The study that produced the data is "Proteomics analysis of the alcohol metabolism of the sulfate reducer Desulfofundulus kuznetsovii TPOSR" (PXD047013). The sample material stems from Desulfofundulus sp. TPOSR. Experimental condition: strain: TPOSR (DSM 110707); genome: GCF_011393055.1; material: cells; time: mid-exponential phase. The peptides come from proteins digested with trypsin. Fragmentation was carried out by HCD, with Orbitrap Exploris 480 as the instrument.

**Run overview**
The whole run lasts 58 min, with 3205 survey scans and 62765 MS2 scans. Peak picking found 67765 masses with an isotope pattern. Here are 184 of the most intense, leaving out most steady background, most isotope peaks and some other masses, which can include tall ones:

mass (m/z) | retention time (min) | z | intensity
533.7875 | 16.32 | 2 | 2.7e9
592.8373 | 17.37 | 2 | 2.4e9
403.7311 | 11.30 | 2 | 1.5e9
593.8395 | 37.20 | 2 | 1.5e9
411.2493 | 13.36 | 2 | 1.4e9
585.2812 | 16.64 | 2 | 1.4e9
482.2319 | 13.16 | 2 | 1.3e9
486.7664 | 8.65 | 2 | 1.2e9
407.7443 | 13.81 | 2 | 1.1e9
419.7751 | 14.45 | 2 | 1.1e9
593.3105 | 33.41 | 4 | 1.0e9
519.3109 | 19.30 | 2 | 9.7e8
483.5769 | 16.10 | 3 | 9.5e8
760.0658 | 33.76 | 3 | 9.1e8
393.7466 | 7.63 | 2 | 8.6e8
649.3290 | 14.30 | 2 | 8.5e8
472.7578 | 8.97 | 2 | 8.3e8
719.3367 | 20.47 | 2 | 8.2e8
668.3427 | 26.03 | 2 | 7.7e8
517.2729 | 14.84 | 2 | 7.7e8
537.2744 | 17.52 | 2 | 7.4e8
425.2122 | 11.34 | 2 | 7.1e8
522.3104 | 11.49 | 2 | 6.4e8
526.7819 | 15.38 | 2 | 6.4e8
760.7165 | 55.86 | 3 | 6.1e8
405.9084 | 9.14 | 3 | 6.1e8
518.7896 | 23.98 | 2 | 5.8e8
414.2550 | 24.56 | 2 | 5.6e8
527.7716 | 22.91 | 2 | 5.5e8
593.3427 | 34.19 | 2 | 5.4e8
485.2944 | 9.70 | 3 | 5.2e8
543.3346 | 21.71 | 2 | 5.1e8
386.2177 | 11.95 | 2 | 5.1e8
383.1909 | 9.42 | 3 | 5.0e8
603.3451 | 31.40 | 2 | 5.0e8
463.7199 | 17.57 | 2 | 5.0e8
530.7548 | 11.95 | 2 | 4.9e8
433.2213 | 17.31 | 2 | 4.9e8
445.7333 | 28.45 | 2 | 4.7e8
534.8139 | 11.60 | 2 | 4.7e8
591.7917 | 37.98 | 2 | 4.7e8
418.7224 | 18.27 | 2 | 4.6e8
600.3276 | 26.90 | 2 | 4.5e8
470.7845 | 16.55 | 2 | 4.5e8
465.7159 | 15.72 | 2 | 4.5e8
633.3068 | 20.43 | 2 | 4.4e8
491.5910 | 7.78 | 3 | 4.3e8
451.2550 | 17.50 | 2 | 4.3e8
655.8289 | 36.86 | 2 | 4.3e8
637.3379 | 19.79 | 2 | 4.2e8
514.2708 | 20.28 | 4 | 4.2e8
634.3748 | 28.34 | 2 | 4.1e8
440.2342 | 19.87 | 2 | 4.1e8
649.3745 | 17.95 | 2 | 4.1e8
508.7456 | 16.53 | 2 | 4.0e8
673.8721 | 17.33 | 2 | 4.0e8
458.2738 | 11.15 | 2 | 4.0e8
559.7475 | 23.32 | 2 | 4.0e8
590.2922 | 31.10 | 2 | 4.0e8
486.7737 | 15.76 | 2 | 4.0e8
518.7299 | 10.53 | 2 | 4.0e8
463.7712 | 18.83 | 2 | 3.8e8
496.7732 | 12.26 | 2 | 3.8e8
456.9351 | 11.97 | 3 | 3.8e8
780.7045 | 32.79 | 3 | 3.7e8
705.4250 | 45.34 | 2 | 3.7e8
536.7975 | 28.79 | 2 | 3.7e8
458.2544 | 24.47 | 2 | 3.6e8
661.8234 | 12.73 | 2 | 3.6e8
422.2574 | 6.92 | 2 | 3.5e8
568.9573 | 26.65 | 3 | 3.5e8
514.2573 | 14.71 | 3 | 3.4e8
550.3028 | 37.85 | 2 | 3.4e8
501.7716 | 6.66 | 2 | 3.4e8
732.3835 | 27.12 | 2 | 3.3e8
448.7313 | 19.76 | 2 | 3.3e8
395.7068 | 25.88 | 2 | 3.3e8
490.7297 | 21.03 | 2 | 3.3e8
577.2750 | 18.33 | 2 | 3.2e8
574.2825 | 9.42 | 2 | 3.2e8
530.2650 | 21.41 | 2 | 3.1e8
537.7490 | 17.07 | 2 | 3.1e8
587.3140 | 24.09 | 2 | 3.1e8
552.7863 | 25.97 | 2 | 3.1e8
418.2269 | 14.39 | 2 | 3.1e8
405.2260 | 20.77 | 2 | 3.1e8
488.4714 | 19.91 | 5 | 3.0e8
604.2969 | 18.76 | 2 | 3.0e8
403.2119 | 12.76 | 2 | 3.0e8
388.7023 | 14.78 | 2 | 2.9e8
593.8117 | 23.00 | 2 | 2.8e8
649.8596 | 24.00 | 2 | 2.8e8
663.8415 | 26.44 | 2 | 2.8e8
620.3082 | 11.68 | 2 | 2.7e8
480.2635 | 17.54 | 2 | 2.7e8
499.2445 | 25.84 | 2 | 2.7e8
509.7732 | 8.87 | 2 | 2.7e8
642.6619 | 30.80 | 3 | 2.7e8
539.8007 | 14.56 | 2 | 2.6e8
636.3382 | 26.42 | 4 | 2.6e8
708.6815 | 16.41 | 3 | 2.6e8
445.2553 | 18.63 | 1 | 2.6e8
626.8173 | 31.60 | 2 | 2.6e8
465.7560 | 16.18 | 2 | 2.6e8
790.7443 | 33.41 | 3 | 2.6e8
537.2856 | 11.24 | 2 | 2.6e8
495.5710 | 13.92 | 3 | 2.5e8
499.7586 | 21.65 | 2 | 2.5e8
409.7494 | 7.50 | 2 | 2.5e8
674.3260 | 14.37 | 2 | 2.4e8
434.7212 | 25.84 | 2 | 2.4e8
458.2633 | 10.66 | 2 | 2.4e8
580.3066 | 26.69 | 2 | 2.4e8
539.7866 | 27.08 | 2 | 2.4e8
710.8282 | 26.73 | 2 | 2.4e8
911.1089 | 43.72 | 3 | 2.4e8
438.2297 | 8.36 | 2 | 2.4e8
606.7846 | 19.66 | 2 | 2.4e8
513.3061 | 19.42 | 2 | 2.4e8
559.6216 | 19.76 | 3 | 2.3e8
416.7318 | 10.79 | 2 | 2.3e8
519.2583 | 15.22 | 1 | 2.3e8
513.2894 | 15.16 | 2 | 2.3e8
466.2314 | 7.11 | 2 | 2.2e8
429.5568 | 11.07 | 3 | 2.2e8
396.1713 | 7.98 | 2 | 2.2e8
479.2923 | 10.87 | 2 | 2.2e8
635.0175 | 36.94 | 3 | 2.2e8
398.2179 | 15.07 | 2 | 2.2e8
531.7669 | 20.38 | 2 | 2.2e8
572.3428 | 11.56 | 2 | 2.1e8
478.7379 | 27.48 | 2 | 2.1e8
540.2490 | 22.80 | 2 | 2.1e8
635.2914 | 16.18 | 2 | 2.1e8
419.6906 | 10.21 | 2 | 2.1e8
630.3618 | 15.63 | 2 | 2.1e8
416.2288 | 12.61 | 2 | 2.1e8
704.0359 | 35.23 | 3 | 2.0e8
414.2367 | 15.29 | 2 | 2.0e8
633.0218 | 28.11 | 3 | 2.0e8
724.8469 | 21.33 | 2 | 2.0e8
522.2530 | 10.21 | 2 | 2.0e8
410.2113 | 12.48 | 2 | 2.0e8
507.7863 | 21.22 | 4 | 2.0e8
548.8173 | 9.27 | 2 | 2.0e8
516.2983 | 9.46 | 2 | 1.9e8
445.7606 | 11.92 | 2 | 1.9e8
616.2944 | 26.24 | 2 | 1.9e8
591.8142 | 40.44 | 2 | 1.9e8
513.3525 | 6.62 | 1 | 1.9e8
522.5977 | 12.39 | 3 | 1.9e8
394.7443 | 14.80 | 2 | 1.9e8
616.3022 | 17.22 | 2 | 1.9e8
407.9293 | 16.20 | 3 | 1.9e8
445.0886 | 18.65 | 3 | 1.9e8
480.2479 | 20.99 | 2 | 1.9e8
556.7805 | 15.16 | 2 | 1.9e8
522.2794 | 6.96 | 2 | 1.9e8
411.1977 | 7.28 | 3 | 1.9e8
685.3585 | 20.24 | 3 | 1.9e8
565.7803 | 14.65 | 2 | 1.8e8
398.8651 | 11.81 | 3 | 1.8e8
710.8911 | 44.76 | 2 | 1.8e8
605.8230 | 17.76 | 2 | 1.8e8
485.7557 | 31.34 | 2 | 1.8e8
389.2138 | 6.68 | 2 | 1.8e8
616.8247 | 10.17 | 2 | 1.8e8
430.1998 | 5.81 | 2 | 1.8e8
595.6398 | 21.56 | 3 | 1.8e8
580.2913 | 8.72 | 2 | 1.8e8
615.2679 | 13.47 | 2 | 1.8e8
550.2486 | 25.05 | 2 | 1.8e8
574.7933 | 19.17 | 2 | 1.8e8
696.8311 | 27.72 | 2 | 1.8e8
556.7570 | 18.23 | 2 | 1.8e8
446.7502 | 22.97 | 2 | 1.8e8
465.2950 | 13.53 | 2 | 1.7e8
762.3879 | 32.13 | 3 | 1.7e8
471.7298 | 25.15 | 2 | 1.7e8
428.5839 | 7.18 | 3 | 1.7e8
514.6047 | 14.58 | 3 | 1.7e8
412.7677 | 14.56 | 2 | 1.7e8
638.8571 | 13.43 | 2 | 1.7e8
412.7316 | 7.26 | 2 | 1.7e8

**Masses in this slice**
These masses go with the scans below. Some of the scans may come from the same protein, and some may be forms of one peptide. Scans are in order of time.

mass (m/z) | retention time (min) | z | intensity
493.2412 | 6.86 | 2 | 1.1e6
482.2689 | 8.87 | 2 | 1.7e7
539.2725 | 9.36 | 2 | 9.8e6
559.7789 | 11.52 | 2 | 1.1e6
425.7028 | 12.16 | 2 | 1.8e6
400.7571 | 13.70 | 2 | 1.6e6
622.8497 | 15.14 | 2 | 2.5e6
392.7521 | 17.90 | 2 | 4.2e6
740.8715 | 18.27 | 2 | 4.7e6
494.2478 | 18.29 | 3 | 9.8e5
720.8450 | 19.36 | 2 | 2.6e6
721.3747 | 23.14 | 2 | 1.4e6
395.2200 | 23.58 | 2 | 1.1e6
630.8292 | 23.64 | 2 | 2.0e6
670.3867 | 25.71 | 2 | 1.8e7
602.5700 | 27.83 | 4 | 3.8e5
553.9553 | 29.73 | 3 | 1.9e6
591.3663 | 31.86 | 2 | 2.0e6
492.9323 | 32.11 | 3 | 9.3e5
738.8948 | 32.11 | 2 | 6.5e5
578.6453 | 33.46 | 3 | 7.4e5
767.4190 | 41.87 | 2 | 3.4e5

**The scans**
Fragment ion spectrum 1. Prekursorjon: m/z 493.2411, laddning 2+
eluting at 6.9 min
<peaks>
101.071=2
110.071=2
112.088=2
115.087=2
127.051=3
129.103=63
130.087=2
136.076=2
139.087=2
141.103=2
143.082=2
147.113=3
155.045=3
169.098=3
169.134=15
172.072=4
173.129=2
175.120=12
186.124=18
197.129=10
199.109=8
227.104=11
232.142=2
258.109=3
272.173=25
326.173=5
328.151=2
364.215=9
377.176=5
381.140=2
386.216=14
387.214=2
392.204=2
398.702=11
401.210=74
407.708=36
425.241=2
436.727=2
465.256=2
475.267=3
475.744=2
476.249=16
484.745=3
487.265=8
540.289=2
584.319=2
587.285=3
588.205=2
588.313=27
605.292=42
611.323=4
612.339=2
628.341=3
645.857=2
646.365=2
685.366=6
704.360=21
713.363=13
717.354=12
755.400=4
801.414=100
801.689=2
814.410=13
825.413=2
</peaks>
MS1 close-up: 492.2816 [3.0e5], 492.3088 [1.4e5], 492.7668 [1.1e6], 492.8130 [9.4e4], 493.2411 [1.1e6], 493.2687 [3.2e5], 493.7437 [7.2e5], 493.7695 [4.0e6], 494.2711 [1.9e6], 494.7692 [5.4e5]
Best candidate: GNPETTPGGR
How sure: 0.99
Protein: Protein RecA (recA, A0A1M6B8S5, Desulfofundulus thermosubterraneus)
Peaks accounted for: 112.09: imm. R-NH3 | 155.05: b2-NH3 | 172.07: b2 | 175.12: y1 | 232.14: y2 | 328.15: int PET | 381.14: b4-NH3 | 386.22: y4 | 398.70: y8-H2O++ | 407.71: y8++ | 487.27: y5 | 588.31: y6 | 717.35: y7 | 814.41: y8

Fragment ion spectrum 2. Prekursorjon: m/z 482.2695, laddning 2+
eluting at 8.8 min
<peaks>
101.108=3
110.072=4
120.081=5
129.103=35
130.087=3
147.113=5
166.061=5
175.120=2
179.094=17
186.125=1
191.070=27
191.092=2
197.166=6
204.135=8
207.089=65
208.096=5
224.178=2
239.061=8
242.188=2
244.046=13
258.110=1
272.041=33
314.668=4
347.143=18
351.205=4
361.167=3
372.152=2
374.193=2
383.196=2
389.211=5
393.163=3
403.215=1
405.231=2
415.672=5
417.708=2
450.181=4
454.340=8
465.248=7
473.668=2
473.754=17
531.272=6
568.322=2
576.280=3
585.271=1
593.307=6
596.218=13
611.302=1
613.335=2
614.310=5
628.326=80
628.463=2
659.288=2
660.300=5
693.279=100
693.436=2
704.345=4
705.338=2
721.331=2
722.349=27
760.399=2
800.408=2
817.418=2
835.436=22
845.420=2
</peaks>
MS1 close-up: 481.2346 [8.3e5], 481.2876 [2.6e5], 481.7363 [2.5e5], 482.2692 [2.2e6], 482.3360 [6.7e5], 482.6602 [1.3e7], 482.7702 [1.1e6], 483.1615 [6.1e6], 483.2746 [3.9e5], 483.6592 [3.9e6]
Best candidate: KIEQNFGK
How sure: 0.99
Protein: Protein RecA (recA, A0A1M6B8S5, Desulfofundulus thermosubterraneus)
Peaks accounted for: 101.11: a1 | 120.08: imm. F | 129.10: y1-H2O | 130.09: y1-NH3 | 147.11: y1 | 186.13: y2-H2O | 204.14: y2 | 224.18: b2-H2O | 242.19: b2 | 351.21: y3 | 465.25: y4 | 473.75: prec-NH3++ | 576.28: y5-NH3 | 593.31: y5 | 613.34: b5 | 704.35: y6-H2O | 722.35: y6 | 760.40: b6 | 800.41: b7-NH3 | 817.42: b7 | 835.44: y7

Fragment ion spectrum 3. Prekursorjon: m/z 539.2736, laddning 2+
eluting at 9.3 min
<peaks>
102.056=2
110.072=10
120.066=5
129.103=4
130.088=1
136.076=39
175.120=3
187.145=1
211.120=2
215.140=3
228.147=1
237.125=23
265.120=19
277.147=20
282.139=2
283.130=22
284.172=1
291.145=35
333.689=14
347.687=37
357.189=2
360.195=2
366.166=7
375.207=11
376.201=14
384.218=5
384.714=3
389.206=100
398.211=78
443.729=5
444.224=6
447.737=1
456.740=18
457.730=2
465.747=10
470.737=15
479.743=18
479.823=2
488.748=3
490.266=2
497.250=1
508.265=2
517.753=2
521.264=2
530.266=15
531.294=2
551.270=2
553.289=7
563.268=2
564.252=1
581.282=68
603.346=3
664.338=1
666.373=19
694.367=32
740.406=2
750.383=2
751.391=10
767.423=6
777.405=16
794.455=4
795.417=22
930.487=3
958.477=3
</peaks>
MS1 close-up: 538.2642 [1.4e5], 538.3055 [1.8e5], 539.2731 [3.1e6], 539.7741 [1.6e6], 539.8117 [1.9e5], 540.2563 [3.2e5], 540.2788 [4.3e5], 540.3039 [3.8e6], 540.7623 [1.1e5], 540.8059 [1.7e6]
Best candidate: ARESHLTYT
How sure: 0.99
Protein: Uncharacterized conserved protein, DUF1015 family (SAMN02745219_02445, A0A1M6IWM8, Desulfofundulus thermosubterraneus)
Peaks accounted for: 102.06: y1-H2O | 110.07: imm. H | 120.07: y1 | 136.08: imm. Y | 187.15: int LT-CO | 211.12: b2-NH3 | 215.14: int LT | 228.15: b2 | 265.12: y2-H2O | 282.14: b5-H2O++ | 283.13: y2 | 291.15: b5++ | 347.69: b6++ | 357.19: b3 | 366.17: y3-H2O | 389.21: b7-H2O++ | 398.21: b7++ | 444.22: b4 | 470.74: b8-H2O++ | 479.74: b8++ | 530.27: prec-H2O++ | 553.29: a5 | 563.27: b5-H2O | 564.25: b5-NH3 | 581.28: b5 | 666.37: a6 | 694.37: b6 | 767.42: a7 | 777.41: b7-H2O | 795.42: b7 | 930.49: a8 | 958.48: b8

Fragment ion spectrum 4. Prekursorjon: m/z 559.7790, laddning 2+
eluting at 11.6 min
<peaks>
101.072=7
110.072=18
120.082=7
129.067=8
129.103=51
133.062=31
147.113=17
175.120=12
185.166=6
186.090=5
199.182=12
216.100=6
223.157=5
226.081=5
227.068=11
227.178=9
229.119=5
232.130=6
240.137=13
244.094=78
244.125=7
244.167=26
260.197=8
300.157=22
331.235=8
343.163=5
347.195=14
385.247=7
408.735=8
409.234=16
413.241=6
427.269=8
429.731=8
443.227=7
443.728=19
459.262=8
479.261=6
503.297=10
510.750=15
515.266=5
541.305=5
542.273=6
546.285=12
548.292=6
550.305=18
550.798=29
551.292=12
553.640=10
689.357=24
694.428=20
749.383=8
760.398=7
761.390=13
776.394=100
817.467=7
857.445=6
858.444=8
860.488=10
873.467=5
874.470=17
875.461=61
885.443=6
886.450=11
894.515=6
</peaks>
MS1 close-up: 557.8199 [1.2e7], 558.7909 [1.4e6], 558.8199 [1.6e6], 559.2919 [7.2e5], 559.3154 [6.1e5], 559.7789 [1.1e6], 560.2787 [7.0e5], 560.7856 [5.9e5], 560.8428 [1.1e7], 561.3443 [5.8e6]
Best candidate: DQVSGETLNR
How sure: 0.99
Protein: Aldehyde:ferredoxin oxidoreductase (SAMN02745219_01404, A0A1M6F8R4, Desulfofundulus thermosubterraneus)
Peaks accounted for: 101.07: imm. Q | 175.12: y1 | 216.10: a2 | 226.08: b2-H2O | 227.07: b2-NH3 | 244.09: b2 | 343.16: b3 | 503.30: y4 | 689.36: y6 | 776.39: y7 | 857.45: y8-H2O | 858.44: y8-NH3 | 875.46: y8

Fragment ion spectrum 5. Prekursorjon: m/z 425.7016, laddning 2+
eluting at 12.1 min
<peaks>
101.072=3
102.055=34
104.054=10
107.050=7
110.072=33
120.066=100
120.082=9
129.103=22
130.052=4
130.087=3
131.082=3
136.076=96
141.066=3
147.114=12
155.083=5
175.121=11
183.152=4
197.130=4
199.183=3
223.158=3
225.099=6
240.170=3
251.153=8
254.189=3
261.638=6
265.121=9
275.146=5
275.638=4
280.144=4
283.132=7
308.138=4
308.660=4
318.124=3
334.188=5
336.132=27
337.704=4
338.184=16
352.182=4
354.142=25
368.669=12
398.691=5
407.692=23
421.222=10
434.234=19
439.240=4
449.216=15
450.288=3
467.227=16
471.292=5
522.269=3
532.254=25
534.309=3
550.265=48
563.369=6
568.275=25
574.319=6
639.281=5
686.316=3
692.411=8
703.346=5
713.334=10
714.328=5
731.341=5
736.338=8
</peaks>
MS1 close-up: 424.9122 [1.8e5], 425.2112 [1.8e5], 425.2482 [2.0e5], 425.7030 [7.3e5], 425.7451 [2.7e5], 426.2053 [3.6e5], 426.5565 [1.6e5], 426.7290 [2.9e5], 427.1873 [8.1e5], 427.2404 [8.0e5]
Against scan 3, the neutral mass is about 227.14 Da lighter. The peaks in common include that scan's y1 and y2. Shifted by that mass: that scan's b5 to 354.14 (b3 here), b6 to 467.23 (b4 here), b7 to 568.28 (b5 here), b8 to 731.34 (b6 here).
Best candidate: ESHLTYT
How sure: 0.95
Protein: Uncharacterized conserved protein, DUF1015 family (SAMN02745219_02445, A0A1M6IWM8, Desulfofundulus thermosubterraneus)
Peaks accounted for: 102.06: a1 | 110.07: imm. H | 120.07: y1 | 136.08: imm. Y | 223.16: int HL-CO | 225.10: int SH | 251.15: int HL | 265.12: y2-H2O | 275.64: b5-H2O++ | 283.13: y2 | 308.66: y5-H2O++ | 336.13: b3-H2O | 338.18: int SHL | 354.14: b3 | 449.22: b4-H2O | 467.23: b4 | 550.27: b5-H2O | 568.28: b5 | 703.35: y6-H2O | 713.33: b6-H2O | 731.34: b6

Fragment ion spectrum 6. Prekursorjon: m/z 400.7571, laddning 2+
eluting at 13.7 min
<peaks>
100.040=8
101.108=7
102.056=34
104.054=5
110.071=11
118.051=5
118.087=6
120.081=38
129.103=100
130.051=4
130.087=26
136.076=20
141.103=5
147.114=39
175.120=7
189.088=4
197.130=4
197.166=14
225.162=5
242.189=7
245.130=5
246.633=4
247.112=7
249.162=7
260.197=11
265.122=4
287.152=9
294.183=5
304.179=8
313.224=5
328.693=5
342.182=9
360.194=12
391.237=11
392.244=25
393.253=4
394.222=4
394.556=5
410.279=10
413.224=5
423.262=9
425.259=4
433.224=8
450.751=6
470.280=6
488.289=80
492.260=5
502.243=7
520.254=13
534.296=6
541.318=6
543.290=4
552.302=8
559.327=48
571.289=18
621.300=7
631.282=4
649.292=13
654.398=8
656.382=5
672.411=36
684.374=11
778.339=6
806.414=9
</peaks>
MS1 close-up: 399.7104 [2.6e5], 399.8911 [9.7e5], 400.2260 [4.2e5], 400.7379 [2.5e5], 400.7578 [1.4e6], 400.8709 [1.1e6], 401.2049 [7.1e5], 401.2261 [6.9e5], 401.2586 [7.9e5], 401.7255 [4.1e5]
Best candidate: KLAPPFK
How sure: 0.99
Protein: Protein RecA (recA, A0A1M6B8S5, Desulfofundulus thermosubterraneus)
Peaks accounted for: 101.11: a1 | 120.08: imm. F | 129.10: y1-H2O | 130.09: y1-NH3 | 147.11: y1 | 197.13: b4-NH3++ | 225.16: b2-NH3 | 242.19: b2 | 245.13: int PF | 294.18: y2 | 313.22: b3 | 342.18: int PPF | 391.24: y3 | 392.24: prec-NH3++ | 393.25: b4-NH3 | 410.28: b4 | 413.22: int APPF | 470.28: y4-H2O | 488.29: y4 | 559.33: y5 | 654.40: b6 | 672.41: y6

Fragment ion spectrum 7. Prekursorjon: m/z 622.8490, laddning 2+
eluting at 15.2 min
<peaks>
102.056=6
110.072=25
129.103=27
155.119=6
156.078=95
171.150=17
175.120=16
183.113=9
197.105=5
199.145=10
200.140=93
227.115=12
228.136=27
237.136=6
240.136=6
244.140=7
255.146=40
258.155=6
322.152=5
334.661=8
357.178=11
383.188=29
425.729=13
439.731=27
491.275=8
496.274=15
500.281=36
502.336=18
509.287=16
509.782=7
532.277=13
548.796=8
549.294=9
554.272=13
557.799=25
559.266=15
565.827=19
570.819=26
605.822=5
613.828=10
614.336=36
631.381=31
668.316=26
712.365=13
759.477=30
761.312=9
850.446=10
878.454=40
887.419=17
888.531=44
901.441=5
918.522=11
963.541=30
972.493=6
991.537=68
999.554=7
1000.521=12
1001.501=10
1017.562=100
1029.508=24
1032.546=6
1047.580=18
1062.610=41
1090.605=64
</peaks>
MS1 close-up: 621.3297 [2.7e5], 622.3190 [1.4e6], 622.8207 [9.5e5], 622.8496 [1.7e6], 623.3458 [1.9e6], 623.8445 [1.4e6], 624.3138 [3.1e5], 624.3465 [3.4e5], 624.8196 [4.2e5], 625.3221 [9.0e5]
Best candidate: NIEEKETLIR
How sure: 0.99
Protein: MarR family transcriptional regulator, 2-MHQ and catechol-resistance regulon repressor (SAMN02745219_00472, A0A1M6BPU9, Desulfofundulus thermosubterraneus)
Peaks accounted for: 102.06: imm. E | 175.12: y1 | 200.14: a2 | 228.14: b2 | 357.18: b3 | 500.28: y8-H2O++ | 502.34: y4 | 509.29: y8++ | 565.83: y9++ | 614.34: prec-NH3++ | 631.38: y5 | 759.48: y6 | 999.55: y8-H2O | 1017.56: y8

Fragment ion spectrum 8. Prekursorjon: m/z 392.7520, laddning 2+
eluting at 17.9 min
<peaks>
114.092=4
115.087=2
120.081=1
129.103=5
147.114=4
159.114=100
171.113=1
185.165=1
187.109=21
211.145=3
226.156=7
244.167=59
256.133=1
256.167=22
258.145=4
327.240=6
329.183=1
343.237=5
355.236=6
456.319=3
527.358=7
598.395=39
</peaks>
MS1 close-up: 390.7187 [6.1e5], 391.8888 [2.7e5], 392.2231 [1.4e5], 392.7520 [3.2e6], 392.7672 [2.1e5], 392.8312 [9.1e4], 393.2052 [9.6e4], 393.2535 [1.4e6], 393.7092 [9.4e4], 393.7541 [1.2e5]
Best candidate: SVAALVPK
How sure: 0.99
Protein: Protein RecA (recA, A0A1M6B8S5, Desulfofundulus thermosubterraneus)
Peaks accounted for: 129.10: y1-H2O | 147.11: y1 | 159.11: a2 | 171.11: int VA | 187.11: b2 | 226.16: y2-H2O | 244.17: y2 | 256.17: int AAL | 258.15: b3 | 329.18: b4 | 343.24: y3 | 355.24: int VAAL | 456.32: y4 | 527.36: y5 | 598.40: y6

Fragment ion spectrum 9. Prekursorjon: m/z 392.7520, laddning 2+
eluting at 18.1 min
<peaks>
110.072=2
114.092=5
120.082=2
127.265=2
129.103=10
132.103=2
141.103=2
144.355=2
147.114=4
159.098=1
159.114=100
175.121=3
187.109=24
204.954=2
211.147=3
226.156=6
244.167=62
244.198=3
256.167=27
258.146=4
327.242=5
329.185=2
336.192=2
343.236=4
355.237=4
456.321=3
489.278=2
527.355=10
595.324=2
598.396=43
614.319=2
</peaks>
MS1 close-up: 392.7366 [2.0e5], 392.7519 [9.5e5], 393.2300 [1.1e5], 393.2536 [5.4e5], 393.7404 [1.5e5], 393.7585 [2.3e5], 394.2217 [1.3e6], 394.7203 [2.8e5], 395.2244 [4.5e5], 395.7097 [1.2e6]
Same precursor as scan 8 and at about the same time. Shared peaks include that scan's b3, b4, y1, y2, y3, y4, y5 and y6.
Best candidate: SVAALVPK
How sure: 0.99
Protein: Protein RecA (recA, A0A1M6B8S5, Desulfofundulus thermosubterraneus)
Peaks accounted for: 129.10: y1-H2O | 147.11: y1 | 159.11: a2 | 187.11: b2 | 226.16: y2-H2O | 244.17: y2 | 256.17: int AAL | 258.15: b3 | 329.19: b4 | 343.24: y3 | 355.24: int VAAL | 456.32: y4 | 527.36: y5 | 598.40: y6

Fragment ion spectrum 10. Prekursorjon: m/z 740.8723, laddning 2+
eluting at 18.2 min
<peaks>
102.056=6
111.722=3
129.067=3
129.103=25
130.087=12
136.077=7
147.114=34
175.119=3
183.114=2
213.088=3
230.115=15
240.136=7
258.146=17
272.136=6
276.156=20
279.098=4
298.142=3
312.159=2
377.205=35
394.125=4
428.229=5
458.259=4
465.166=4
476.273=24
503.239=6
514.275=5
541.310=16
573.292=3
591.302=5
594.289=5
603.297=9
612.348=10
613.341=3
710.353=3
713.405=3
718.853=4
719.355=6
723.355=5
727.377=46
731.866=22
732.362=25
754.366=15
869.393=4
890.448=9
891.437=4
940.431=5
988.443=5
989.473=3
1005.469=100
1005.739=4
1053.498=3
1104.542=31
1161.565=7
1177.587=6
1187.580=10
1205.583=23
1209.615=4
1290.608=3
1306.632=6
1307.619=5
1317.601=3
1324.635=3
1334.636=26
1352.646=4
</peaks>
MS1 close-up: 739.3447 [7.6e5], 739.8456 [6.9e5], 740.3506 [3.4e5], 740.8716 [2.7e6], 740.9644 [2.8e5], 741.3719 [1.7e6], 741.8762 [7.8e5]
Best candidate: RDGVIADYDVTEK
How sure: 0.99
Protein: Cell shape-determining protein MreB (mreB, A0A1M6HPR8, Desulfofundulus thermosubterraneus)
Peaks accounted for: 102.06: imm. E | 129.10: y1-H2O | 130.09: y1-NH3 | 136.08: imm. Y | 147.11: y1 | 258.15: y2-H2O | 272.14: b2 | 276.16: y2 | 279.10: int DY | 377.21: y3 | 394.13: int DYD | 428.23: b4 | 458.26: y4-H2O | 465.17: int ADYD | 476.27: y4 | 503.24: b9++ | 541.31: b5 | 573.29: y5-H2O | 591.30: y5 | 594.29: b11-H2O++ | 603.30: b11++ | 612.35: b6 | 710.35: b7-NH3 | 727.38: b7 | 731.87: prec-H2O++ | 732.36: prec-NH3++ | 754.37: y6 | 869.39: y7 | 890.45: b8 | 940.43: y8 | 988.44: b9-NH3 | 1005.47: b9 | 1104.54: b10 | 1177.59: a11 | 1187.58: b11-H2O | 1205.58: b11 | 1209.62: y11 | 1306.63: y12-H2O | 1307.62: y12-NH3 | 1317.60: b12-NH3 | 1324.64: y12 | 1334.64: b12

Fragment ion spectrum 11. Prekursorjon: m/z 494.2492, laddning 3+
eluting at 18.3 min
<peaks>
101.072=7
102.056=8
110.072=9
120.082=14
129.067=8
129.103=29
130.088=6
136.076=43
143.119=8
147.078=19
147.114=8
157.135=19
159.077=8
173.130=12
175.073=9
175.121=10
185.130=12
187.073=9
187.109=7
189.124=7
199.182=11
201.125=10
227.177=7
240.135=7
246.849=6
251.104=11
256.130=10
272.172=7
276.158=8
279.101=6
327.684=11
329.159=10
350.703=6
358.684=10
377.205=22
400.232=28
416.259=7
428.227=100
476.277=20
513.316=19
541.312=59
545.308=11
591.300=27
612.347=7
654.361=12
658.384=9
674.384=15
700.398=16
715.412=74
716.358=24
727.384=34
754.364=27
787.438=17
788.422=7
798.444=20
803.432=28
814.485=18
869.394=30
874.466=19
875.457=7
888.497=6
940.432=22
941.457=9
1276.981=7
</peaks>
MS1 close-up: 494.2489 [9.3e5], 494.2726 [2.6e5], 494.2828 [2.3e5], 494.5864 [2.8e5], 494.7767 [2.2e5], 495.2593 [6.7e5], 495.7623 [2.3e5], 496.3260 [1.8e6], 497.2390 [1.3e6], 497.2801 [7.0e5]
The same neutral mass as scan 10, in a different charge state and at about the same time. Recurring here: scan 10's y1, y2, y3, y4, y5, y6, y7 and y8.
Best candidate: RDGVIADYDVTEK
How sure: 0.99
Protein: Cell shape-determining protein MreB (mreB, A0A1M6HPR8, Desulfofundulus thermosubterraneus)
Peaks accounted for: 102.06: imm. E | 129.10: y1-H2O | 130.09: y1-NH3 | 136.08: imm. Y | 147.11: y1 | 276.16: y2 | 329.16: b3 | 377.21: y3 | 400.23: a4 | 428.23: b4 | 476.28: y4 | 513.32: a5 | 541.31: b5 | 591.30: y5 | 612.35: b6 | 727.38: b7 | 754.36: y6 | 869.39: y7 | 940.43: y8

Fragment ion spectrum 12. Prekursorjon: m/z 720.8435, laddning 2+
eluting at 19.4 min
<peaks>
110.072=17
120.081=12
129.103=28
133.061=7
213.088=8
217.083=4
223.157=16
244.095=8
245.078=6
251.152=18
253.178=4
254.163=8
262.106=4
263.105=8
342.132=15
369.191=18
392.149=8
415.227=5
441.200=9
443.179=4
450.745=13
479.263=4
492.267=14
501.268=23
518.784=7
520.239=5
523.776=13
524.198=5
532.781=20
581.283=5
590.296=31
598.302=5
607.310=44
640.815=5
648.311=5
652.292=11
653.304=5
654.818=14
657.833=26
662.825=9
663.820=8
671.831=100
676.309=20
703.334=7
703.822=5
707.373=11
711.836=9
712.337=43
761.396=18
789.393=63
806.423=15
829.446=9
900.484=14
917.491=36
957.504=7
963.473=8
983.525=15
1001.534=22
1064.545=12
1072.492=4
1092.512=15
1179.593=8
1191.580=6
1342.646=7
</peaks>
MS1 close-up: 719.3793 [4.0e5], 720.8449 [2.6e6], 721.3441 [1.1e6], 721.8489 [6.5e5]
Best candidate: RPDGSYIKFDEN
How sure: 0.99
Protein: Large ribosomal subunit protein uL14 (rplN, A0A1M6G8W2, Desulfofundulus thermosubterraneus)
Peaks accounted for: 120.08: imm. F | 133.06: y1 | 244.10: y2-H2O | 245.08: y2-NH3 | 254.16: b2 | 262.11: y2 | 369.19: b3 | 392.15: int FDE | 520.24: int KFDE | 523.78: b9-H2O++ | 524.20: y4 | 532.78: b9++ | 581.28: b10-H2O++ | 590.30: b10++ | 648.31: a6 | 652.29: y5 | 654.82: b11++ | 676.31: b6 | 711.84: prec-H2O++ | 712.34: prec-NH3++ | 761.40: a7 | 789.39: b7 | 917.49: b8 | 1064.55: b9 | 1072.49: y9 | 1179.59: b10

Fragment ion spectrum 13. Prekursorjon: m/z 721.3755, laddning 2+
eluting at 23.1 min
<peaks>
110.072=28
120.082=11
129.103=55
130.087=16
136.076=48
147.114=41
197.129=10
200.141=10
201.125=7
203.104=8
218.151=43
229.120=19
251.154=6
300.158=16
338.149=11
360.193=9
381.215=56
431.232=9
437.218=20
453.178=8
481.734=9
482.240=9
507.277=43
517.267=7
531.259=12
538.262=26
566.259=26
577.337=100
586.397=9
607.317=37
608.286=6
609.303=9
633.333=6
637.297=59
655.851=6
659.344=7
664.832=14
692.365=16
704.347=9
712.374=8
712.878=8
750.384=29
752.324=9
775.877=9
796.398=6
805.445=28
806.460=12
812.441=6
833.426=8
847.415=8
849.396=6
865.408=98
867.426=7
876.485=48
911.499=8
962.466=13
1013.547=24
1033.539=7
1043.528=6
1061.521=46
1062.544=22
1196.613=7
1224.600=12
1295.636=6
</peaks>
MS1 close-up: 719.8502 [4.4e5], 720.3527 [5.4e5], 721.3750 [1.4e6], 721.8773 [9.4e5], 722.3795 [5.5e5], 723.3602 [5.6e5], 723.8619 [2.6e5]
Best candidate: IDAEHALDPVYAK
How sure: 0.99
Protein: Protein RecA (recA, A0A1M6B8S5, Desulfofundulus thermosubterraneus)
Peaks accounted for: 110.07: imm. H | 129.10: y1-H2O | 130.09: y1-NH3 | 136.08: imm. Y | 147.11: y1 | 197.13: int PV | 200.14: y2-H2O | 201.13: a2 | 218.15: y2 | 229.12: b2 | 300.16: b3 | 338.15: int AEH | 360.19: int PVY | 381.22: y3 | 431.23: int PVYA | 437.22: int HALD | 453.18: int DAEH | 481.73: b9++ | 482.24: b9++ M+1 | 507.28: y9++ | 538.26: a5 | 566.26: b5 | 577.34: y5 | 607.32: y11++ | 609.30: a6 | 637.30: b6 | 664.83: y12++ | 692.37: y6 | 712.37: prec-H2O++ | 712.88: prec-H2O++ M+1 | 750.38: b7 | 805.45: y7 | 865.41: b8 | 876.49: y8 | 962.47: b9 | 1013.55: y9 | 1033.54: a10 | 1043.53: b10-H2O | 1061.52: b10 | 1224.60: b11 | 1295.64: b12

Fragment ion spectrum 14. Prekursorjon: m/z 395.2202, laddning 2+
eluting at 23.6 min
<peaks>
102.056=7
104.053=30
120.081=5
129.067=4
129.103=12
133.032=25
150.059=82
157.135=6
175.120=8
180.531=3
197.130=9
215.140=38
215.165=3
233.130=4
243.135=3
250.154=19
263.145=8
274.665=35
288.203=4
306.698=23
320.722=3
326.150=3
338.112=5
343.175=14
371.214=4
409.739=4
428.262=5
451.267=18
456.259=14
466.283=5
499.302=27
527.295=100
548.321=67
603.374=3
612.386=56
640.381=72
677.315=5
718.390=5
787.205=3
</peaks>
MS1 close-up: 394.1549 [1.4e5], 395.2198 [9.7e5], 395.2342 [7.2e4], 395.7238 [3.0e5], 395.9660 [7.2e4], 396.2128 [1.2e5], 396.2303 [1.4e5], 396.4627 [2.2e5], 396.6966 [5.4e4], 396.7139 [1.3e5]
Best candidate: ADRLALM
How sure: 0.99
Protein: a variant or close relative of Uncharacterized conserved protein, DUF1015 family (SAMN02745219_02445, A0A1M6IWM8, Desulfofundulus thermosubterraneus)
Peaks accounted for: 104.05: imm. M | 150.06: y1 | 263.15: y2 | 326.15: b3-NH3 | 343.18: b3 | 428.26: a4 | 456.26: b4 | 499.30: a5 | 527.30: b5 | 603.37: y5 | 612.39: a6 | 640.38: b6 | 718.39: y6

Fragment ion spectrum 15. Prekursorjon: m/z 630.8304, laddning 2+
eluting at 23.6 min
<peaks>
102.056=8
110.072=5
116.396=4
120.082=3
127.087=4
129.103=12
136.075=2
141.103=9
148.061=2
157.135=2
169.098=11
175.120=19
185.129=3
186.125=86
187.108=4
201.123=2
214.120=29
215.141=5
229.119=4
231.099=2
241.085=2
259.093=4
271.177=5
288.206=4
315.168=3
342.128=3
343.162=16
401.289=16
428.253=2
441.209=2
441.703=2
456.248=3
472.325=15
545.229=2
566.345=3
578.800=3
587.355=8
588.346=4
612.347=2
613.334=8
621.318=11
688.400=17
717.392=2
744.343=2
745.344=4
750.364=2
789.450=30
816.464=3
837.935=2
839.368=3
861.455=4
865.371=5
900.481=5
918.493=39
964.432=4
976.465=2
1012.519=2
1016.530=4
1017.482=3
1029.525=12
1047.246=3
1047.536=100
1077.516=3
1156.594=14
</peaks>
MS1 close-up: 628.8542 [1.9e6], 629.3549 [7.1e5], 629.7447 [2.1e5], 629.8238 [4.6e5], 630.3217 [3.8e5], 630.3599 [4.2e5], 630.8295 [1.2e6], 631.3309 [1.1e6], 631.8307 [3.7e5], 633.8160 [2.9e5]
Best candidate: NVEETTDALIR
How sure: 0.99
Protein: Aldehyde:ferredoxin oxidoreductase (SAMN02745219_01404, A0A1M6F8R4, Desulfofundulus thermosubterraneus)
Peaks accounted for: 102.06: imm. E | 157.14: int AL-CO | 175.12: y1 | 185.13: int AL | 186.13: a2 | 201.12: int VE-CO | 214.12: b2 | 229.12: int VE | 231.10: int ET | 241.09: int EE-H2O | 259.09: int EE | 271.18: y2-NH3 | 288.21: y2 | 315.17: a3 | 343.16: b3 | 401.29: y3 | 472.33: y4 | 587.36: y5 | 688.40: y6 | 789.45: y7 | 900.48: y8-H2O | 918.49: y8 | 1029.53: y9-H2O | 1047.54: y9

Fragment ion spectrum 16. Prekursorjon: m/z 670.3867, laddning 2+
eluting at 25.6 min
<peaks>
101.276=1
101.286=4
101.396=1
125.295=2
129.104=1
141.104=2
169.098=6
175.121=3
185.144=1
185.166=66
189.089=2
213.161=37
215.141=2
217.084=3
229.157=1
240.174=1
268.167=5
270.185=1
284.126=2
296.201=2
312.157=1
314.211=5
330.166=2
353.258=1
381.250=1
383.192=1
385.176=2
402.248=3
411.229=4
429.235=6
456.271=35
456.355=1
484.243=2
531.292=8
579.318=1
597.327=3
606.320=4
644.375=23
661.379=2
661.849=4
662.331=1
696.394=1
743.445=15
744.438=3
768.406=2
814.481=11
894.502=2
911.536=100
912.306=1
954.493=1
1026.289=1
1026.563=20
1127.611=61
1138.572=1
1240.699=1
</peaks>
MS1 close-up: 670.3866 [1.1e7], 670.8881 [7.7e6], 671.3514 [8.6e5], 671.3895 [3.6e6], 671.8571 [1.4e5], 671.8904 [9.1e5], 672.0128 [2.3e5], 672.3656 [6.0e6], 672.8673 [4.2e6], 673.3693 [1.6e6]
Best candidate: VITDPAVIEQVR
How sure: 0.99
Protein: Uncharacterized conserved protein, DUF1015 family (SAMN02745219_02445, A0A1M6IWM8, Desulfofundulus thermosubterraneus)
Peaks accounted for: 141.10: int PA-CO | 169.10: int PA | 175.12: y1 | 185.17: a2 | 189.09: int TD-CO | 213.16: b2 | 215.14: int IT | 217.08: int TD | 268.17: int PAV | 284.13: int DPA | 296.20: b3-H2O | 312.16: int ITD-H2O | 314.21: b3 | 330.17: int ITD | 381.25: int PAVI | 383.19: int DPAV | 385.18: int TDPA | 402.25: y3 | 411.23: b4-H2O | 429.24: b4 | 456.27: y8++ | 531.29: y4 | 579.32: b6-H2O | 597.33: b6 | 644.38: y5 | 661.38: prec-H2O++ | 696.39: b7 | 743.45: y6 | 814.48: y7 | 894.50: y8-NH3 | 911.54: y8 | 1026.56: y9 | 1127.61: y10 | 1240.70: y11

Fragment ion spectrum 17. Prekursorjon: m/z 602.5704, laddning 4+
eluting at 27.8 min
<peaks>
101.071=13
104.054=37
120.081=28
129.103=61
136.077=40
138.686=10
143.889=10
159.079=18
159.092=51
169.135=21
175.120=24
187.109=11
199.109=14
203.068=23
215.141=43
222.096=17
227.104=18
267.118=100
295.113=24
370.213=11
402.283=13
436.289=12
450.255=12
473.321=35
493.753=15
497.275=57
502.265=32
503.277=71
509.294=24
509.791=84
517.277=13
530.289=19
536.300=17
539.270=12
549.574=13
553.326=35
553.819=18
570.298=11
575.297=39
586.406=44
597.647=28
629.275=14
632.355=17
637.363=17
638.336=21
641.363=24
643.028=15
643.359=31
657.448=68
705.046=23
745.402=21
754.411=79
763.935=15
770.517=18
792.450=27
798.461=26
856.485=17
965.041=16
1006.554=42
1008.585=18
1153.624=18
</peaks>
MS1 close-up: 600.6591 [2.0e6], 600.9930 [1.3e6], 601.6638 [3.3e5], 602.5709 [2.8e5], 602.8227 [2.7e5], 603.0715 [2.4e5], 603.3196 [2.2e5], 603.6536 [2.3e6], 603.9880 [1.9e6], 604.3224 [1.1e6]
Best candidate: MYWSQKGPVNTN(deam)ETIALAVKR
How sure: 0.55
Runners-up: MYWSQKGPVN(deam)TNETIALAVKR (prob. 0.40)
Protein: Pyruvate kinase C-terminal domain-containing protein (SAMN02745219_01340, A0A1M6EZQ3, Desulfofundulus thermosubterraneus)
Peaks accounted for (top candidate): 101.07: imm. Q | 104.05: imm. M | 136.08: imm. Y | 159.09: imm. W | 175.12: y1 | 267.12: a2 | 295.11: b2 | 402.28: y3 | 436.29: y8++ | 473.32: y4 | 539.27: b9++ | 586.41: y5 | 643.03: y18+++ | 643.36: y18+++ M+1 | 657.45: y6 | 705.05: y19+++ | 763.94: y14++ | 770.52: y7 | 792.45: y15++ | 856.49: y16++

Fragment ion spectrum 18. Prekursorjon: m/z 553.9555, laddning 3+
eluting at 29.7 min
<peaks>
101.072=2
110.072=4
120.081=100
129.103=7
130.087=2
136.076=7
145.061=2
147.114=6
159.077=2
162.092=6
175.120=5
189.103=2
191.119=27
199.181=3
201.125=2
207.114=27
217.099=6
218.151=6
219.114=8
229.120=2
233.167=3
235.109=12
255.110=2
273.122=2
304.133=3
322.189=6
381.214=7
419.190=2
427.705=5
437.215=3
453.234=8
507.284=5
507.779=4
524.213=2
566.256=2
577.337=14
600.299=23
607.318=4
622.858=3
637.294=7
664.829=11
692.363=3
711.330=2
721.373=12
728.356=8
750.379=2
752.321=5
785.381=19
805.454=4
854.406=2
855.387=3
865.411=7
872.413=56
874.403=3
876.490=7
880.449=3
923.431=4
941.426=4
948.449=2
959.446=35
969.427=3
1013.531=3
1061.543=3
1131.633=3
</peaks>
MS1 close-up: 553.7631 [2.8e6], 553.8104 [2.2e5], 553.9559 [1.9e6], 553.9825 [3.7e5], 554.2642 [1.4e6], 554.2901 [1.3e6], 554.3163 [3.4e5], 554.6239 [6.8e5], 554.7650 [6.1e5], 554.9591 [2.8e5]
Relative to scan 13, the neutral mass is about 218.11 Da heavier. The peaks in common include scan 13's y5, y6, y7, y8, y9, y9++, y11++ and y12++. Moved by the same mass: scan 13's b6 to 855.39 (b8 here).
Best candidate: AFIDAEHALDPVYAK
How sure: 0.99
Protein: Protein RecA (recA, A0A1M6B8S5, Desulfofundulus thermosubterraneus)
Peaks accounted for: 110.07: imm. H | 120.08: imm. F | 129.10: y1-H2O | 130.09: y1-NH3 | 136.08: imm. Y | 147.11: y1 | 191.12: a2 | 201.13: y2-NH3 | 207.11: int YA-CO | 218.15: y2 | 219.11: b2 | 229.12: int ID | 235.11: int YA | 322.19: int HAL | 381.21: y3 | 437.22: int HALD | 507.28: y9++ | 577.34: y5 | 607.32: y11++ | 664.83: y12++ | 692.36: y6 | 721.37: y13++ | 805.45: y7 | 855.39: b8 | 876.49: y8 | 1013.53: y9

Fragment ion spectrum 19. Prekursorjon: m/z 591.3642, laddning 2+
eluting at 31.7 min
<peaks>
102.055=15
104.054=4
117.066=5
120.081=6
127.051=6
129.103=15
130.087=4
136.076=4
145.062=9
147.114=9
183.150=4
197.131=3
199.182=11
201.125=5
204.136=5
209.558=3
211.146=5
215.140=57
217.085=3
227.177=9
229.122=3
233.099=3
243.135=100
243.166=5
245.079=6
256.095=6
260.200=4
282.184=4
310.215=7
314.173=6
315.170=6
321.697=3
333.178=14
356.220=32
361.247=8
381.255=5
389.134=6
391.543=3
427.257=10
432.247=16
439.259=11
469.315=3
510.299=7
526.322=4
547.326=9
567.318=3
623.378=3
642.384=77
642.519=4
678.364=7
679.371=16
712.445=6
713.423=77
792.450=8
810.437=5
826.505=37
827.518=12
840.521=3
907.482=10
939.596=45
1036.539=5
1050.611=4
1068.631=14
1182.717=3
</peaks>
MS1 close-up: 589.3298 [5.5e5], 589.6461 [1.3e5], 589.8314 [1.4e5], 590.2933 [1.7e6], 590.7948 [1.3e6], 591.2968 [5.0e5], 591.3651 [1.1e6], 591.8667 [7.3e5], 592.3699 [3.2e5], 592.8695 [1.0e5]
Best candidate: IELIAPIVEGK
How sure: 0.99
Protein: Cobalt-precorrin 3 C17-methyltransferase (SAMN02745219_00950, A0A1M6DKQ3, Desulfofundulus thermosubterraneus)
Peaks accounted for: 102.06: imm. E | 129.10: y1-H2O | 130.09: y1-NH3 | 147.11: y1 | 183.15: int PI-CO | 199.18: int LI-CO | 204.14: y2 | 211.15: int PI | 215.14: a2 | 227.18: int LI | 243.14: b2 | 282.18: int IAP | 310.22: int PIV | 315.17: y3-H2O | 321.70: y6++ | 333.18: y3 | 356.22: b3 | 381.26: int APIV | 427.26: int ELIA | 432.25: y4 | 439.26: int PIVE | 642.38: y6 | 713.42: y7 | 826.51: y8 | 939.60: y9 | 1050.61: y10-H2O | 1068.63: y10

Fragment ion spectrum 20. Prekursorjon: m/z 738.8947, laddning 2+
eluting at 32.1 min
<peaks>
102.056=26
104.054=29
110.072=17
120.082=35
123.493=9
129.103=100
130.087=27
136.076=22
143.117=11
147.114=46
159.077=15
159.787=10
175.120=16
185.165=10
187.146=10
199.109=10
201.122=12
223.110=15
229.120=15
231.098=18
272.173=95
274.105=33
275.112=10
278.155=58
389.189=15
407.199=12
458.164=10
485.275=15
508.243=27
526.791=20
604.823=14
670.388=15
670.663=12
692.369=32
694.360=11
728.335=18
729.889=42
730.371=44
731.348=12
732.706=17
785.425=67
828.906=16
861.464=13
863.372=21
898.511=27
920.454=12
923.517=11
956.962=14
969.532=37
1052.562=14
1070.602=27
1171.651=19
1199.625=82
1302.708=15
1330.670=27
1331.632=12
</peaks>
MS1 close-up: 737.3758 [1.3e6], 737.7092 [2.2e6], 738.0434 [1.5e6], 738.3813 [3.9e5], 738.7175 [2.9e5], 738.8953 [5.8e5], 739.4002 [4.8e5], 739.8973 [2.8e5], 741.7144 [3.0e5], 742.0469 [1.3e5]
Best candidate: REGTLLDLATEMK
How sure: 0.99
Protein: Protein RecA (recA, A0A1M6B8S5, Desulfofundulus thermosubterraneus)
Peaks accounted for: 102.06: imm. E | 104.05: imm. M | 129.10: y1-H2O | 130.09: y1-NH3 | 147.11: y1 | 159.08: int GT | 229.12: int LD | 231.10: int TE | 278.16: y2 | 389.19: y3-H2O | 407.20: y3 | 485.28: b9++ | 508.24: y4 | 526.79: b10-H2O++ | 670.39: b6 | 692.37: y6 | 729.89: prec-H2O++ | 730.37: prec-NH3++ | 785.43: b7 | 898.51: b8 | 969.53: b9 | 1052.56: b10-H2O | 1070.60: b10 | 1199.63: b11 | 1330.67: b12

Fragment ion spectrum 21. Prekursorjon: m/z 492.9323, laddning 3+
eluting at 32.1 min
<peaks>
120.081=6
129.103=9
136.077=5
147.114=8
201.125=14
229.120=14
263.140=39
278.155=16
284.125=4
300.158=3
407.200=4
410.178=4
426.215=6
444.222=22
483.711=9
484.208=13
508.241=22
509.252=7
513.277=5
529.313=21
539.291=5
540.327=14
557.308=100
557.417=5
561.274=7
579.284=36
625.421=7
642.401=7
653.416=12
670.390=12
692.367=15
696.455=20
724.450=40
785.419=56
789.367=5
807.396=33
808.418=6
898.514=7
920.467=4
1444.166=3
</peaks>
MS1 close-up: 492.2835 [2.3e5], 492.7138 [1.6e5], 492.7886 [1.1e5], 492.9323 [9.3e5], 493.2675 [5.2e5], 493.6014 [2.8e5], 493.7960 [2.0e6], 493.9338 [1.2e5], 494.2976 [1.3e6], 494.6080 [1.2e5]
The same neutral mass as scan 20, at another charge and at about the same time. Shared peaks include scan 20's b6, b7, b8, y1, y2, y3, y4 and y6.
Best candidate: REGTLLDLATEMK
How sure: 0.99
Protein: Protein RecA (recA, A0A1M6B8S5, Desulfofundulus thermosubterraneus)
Peaks accounted for: 129.10: y1-H2O | 147.11: y1 | 201.13: int LD-CO | 229.12: int LD | 278.16: y2 | 300.16: int DLA | 407.20: y3 | 426.22: b4-H2O | 444.22: b4 | 508.24: y4 | 529.31: a5 | 539.29: b5-H2O | 557.31: b5 | 561.27: y5-H2O | 579.28: y5 | 642.40: a6 | 670.39: b6 | 692.37: y6 | 785.42: b7 | 807.40: y7 | 898.51: b8

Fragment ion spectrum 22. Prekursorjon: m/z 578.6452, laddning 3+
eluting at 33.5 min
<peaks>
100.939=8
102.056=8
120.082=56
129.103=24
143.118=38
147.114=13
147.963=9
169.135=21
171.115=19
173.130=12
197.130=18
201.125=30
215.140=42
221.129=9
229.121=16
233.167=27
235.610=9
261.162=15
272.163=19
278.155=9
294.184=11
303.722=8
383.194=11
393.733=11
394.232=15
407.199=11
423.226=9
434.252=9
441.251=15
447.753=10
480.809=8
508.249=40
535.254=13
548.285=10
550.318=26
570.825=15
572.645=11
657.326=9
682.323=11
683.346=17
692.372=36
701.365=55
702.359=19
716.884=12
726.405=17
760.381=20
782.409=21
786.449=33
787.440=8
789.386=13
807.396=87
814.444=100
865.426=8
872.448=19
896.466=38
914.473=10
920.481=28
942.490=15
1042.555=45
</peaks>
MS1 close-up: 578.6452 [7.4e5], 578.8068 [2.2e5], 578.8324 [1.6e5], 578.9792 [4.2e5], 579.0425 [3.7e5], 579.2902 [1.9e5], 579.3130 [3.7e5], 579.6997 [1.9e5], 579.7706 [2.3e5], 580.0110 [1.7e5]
Relative to scan 21, this peptide measures about 257.14 Da heavier. Shared peaks include scan 21's y1, y2, y3, y4, y6 and y7. Moved by the same mass: scan 21's b4 to 701.37 (b7 here), b5 to 814.44 (b8 here), b7 to 1042.56 (b10 here).
Best candidate: GISREGTLLDLATEMK
How sure: 0.99
Protein: Protein RecA (recA, A0A1M6B8S5, Desulfofundulus thermosubterraneus)
Peaks accounted for: 102.06: imm. E | 129.10: y1-H2O | 143.12: a2 | 147.11: y1 | 171.12: b2 | 173.13: int IS-CO | 197.13: int TL-H2O | 201.13: int IS | 215.14: int TL | 229.12: int LD | 272.16: int GTL | 278.16: y2 | 407.20: y3 | 508.25: y4 | 572.65: prec-H2O+++ | 683.35: b7-H2O | 692.37: y6 | 701.37: b7 | 782.41: y14++ | 786.45: a8 | 789.39: y7-H2O | 807.40: y7 | 814.44: b8 | 920.48: y8 | 1042.56: b10

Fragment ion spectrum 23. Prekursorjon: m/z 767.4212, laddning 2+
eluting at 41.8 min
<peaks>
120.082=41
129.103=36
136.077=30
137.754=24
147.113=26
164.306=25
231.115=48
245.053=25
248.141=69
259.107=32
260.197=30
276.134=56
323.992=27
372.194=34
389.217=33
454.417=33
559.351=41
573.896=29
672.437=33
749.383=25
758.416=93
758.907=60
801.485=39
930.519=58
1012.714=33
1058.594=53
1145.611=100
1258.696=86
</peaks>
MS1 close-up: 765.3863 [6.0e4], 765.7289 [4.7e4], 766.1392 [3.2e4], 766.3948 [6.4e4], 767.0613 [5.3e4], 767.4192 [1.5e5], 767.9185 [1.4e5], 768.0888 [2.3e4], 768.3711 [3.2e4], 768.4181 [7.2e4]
Best candidate: QFLSQEEIDALLK
How sure: 0.90
Protein: Flagellar motor switch protein FliN/FliY (SAMN02745219_01557, A0A1M6FUP9, Desulfofundulus thermosubterraneus)
Peaks accounted for: 120.08: imm. F | 129.10: y1-H2O | 147.11: y1 | 248.14: a2 | 259.11: b2-NH3 | 260.20: y2 | 276.13: b2 | 372.19: b3-NH3 | 389.22: b3 | 559.35: y5 | 672.44: y6 | 758.42: prec-H2O++ | 758.91: prec-NH3++ | 801.49: y7 | 930.52: y8 | 1058.59: y9 | 1145.61: y10 | 1258.70: y11

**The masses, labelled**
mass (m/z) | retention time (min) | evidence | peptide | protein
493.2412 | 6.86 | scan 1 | GNPETTPGGR | recA
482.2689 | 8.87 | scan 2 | KIEQNFGK | recA
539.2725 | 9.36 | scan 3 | ARESHLTYT | Uncharacterized conserved protein, DUF1015 family (A0A1M6IWM8)
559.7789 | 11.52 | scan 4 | DQVSGETLNR | Aldehyde:ferredoxin oxidoreductase (A0A1M6F8R4)
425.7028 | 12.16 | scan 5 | ESHLTYT | Uncharacterized conserved protein, DUF1015 family (A0A1M6IWM8)
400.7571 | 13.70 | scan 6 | KLAPPFK | recA
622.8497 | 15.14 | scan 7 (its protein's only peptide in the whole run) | NIEEKETLIR | MarR family transcriptional regulator, 2-MHQ and catechol-resistance regulon repressor (A0A1M6BPU9) (rests on one peptide)
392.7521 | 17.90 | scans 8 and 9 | SVAALVPK | recA
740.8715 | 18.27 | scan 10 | RDGVIADYDVTEK | mreB
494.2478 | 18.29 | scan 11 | RDGVIADYDVTEK | mreB
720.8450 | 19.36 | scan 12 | RPDGSYIKFDEN | rplN
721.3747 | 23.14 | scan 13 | IDAEHALDPVYAK | recA
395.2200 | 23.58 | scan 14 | ADRLALM | a variant or close relative of Uncharacterized conserved protein, DUF1015 family (A0A1M6IWM8)
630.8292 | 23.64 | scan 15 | NVEETTDALIR | Aldehyde:ferredoxin oxidoreductase (A0A1M6F8R4)
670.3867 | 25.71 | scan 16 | VITDPAVIEQVR | Uncharacterized conserved protein, DUF1015 family (A0A1M6IWM8)
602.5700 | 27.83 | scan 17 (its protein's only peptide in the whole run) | MYWSQKGPVNTN(deam)ETIALAVKR (site uncertain) | Pyruvate kinase C-terminal domain-containing protein (A0A1M6EZQ3) (rests on one peptide)
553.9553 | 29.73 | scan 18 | AFIDAEHALDPVYAK | recA
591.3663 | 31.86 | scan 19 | IELIAPIVEGK | Cobalt-precorrin 3 C17-methyltransferase (A0A1M6DKQ3)
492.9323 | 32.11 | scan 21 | REGTLLDLATEMK | recA
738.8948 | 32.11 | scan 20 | REGTLLDLATEMK | recA
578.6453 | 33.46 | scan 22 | GISREGTLLDLATEMK | recA
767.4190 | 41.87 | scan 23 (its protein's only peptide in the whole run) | QFLSQEEIDALLK | Flagellar motor switch protein FliN/FliY (A0A1M6FUP9) (rests on one peptide)

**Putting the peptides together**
- Scans 1, 2, 6, 8, 9, 13, 18, 20, 21 and 22: 8 peptides of Protein RecA (recA, A0A1M6B8S5, Desulfofundulus thermosubterraneus). These scans cover residues 30-37, 105-119, 159-166, 218-227, 264-270 and 281-296 of its 358 residues.
- Scans 3, 5, 14 and 16: 4 peptides of Uncharacterized conserved protein, DUF1015 family (SAMN02745219_02445, A0A1M6IWM8, Desulfofundulus thermosubterraneus) or of its close relatives.
- Scans 4 and 15: 2 peptides of Aldehyde:ferredoxin oxidoreductase (SAMN02745219_01404, A0A1M6F8R4, Desulfofundulus thermosubterraneus). These scans cover residues 142-152 and 269-278 of its 627 residues.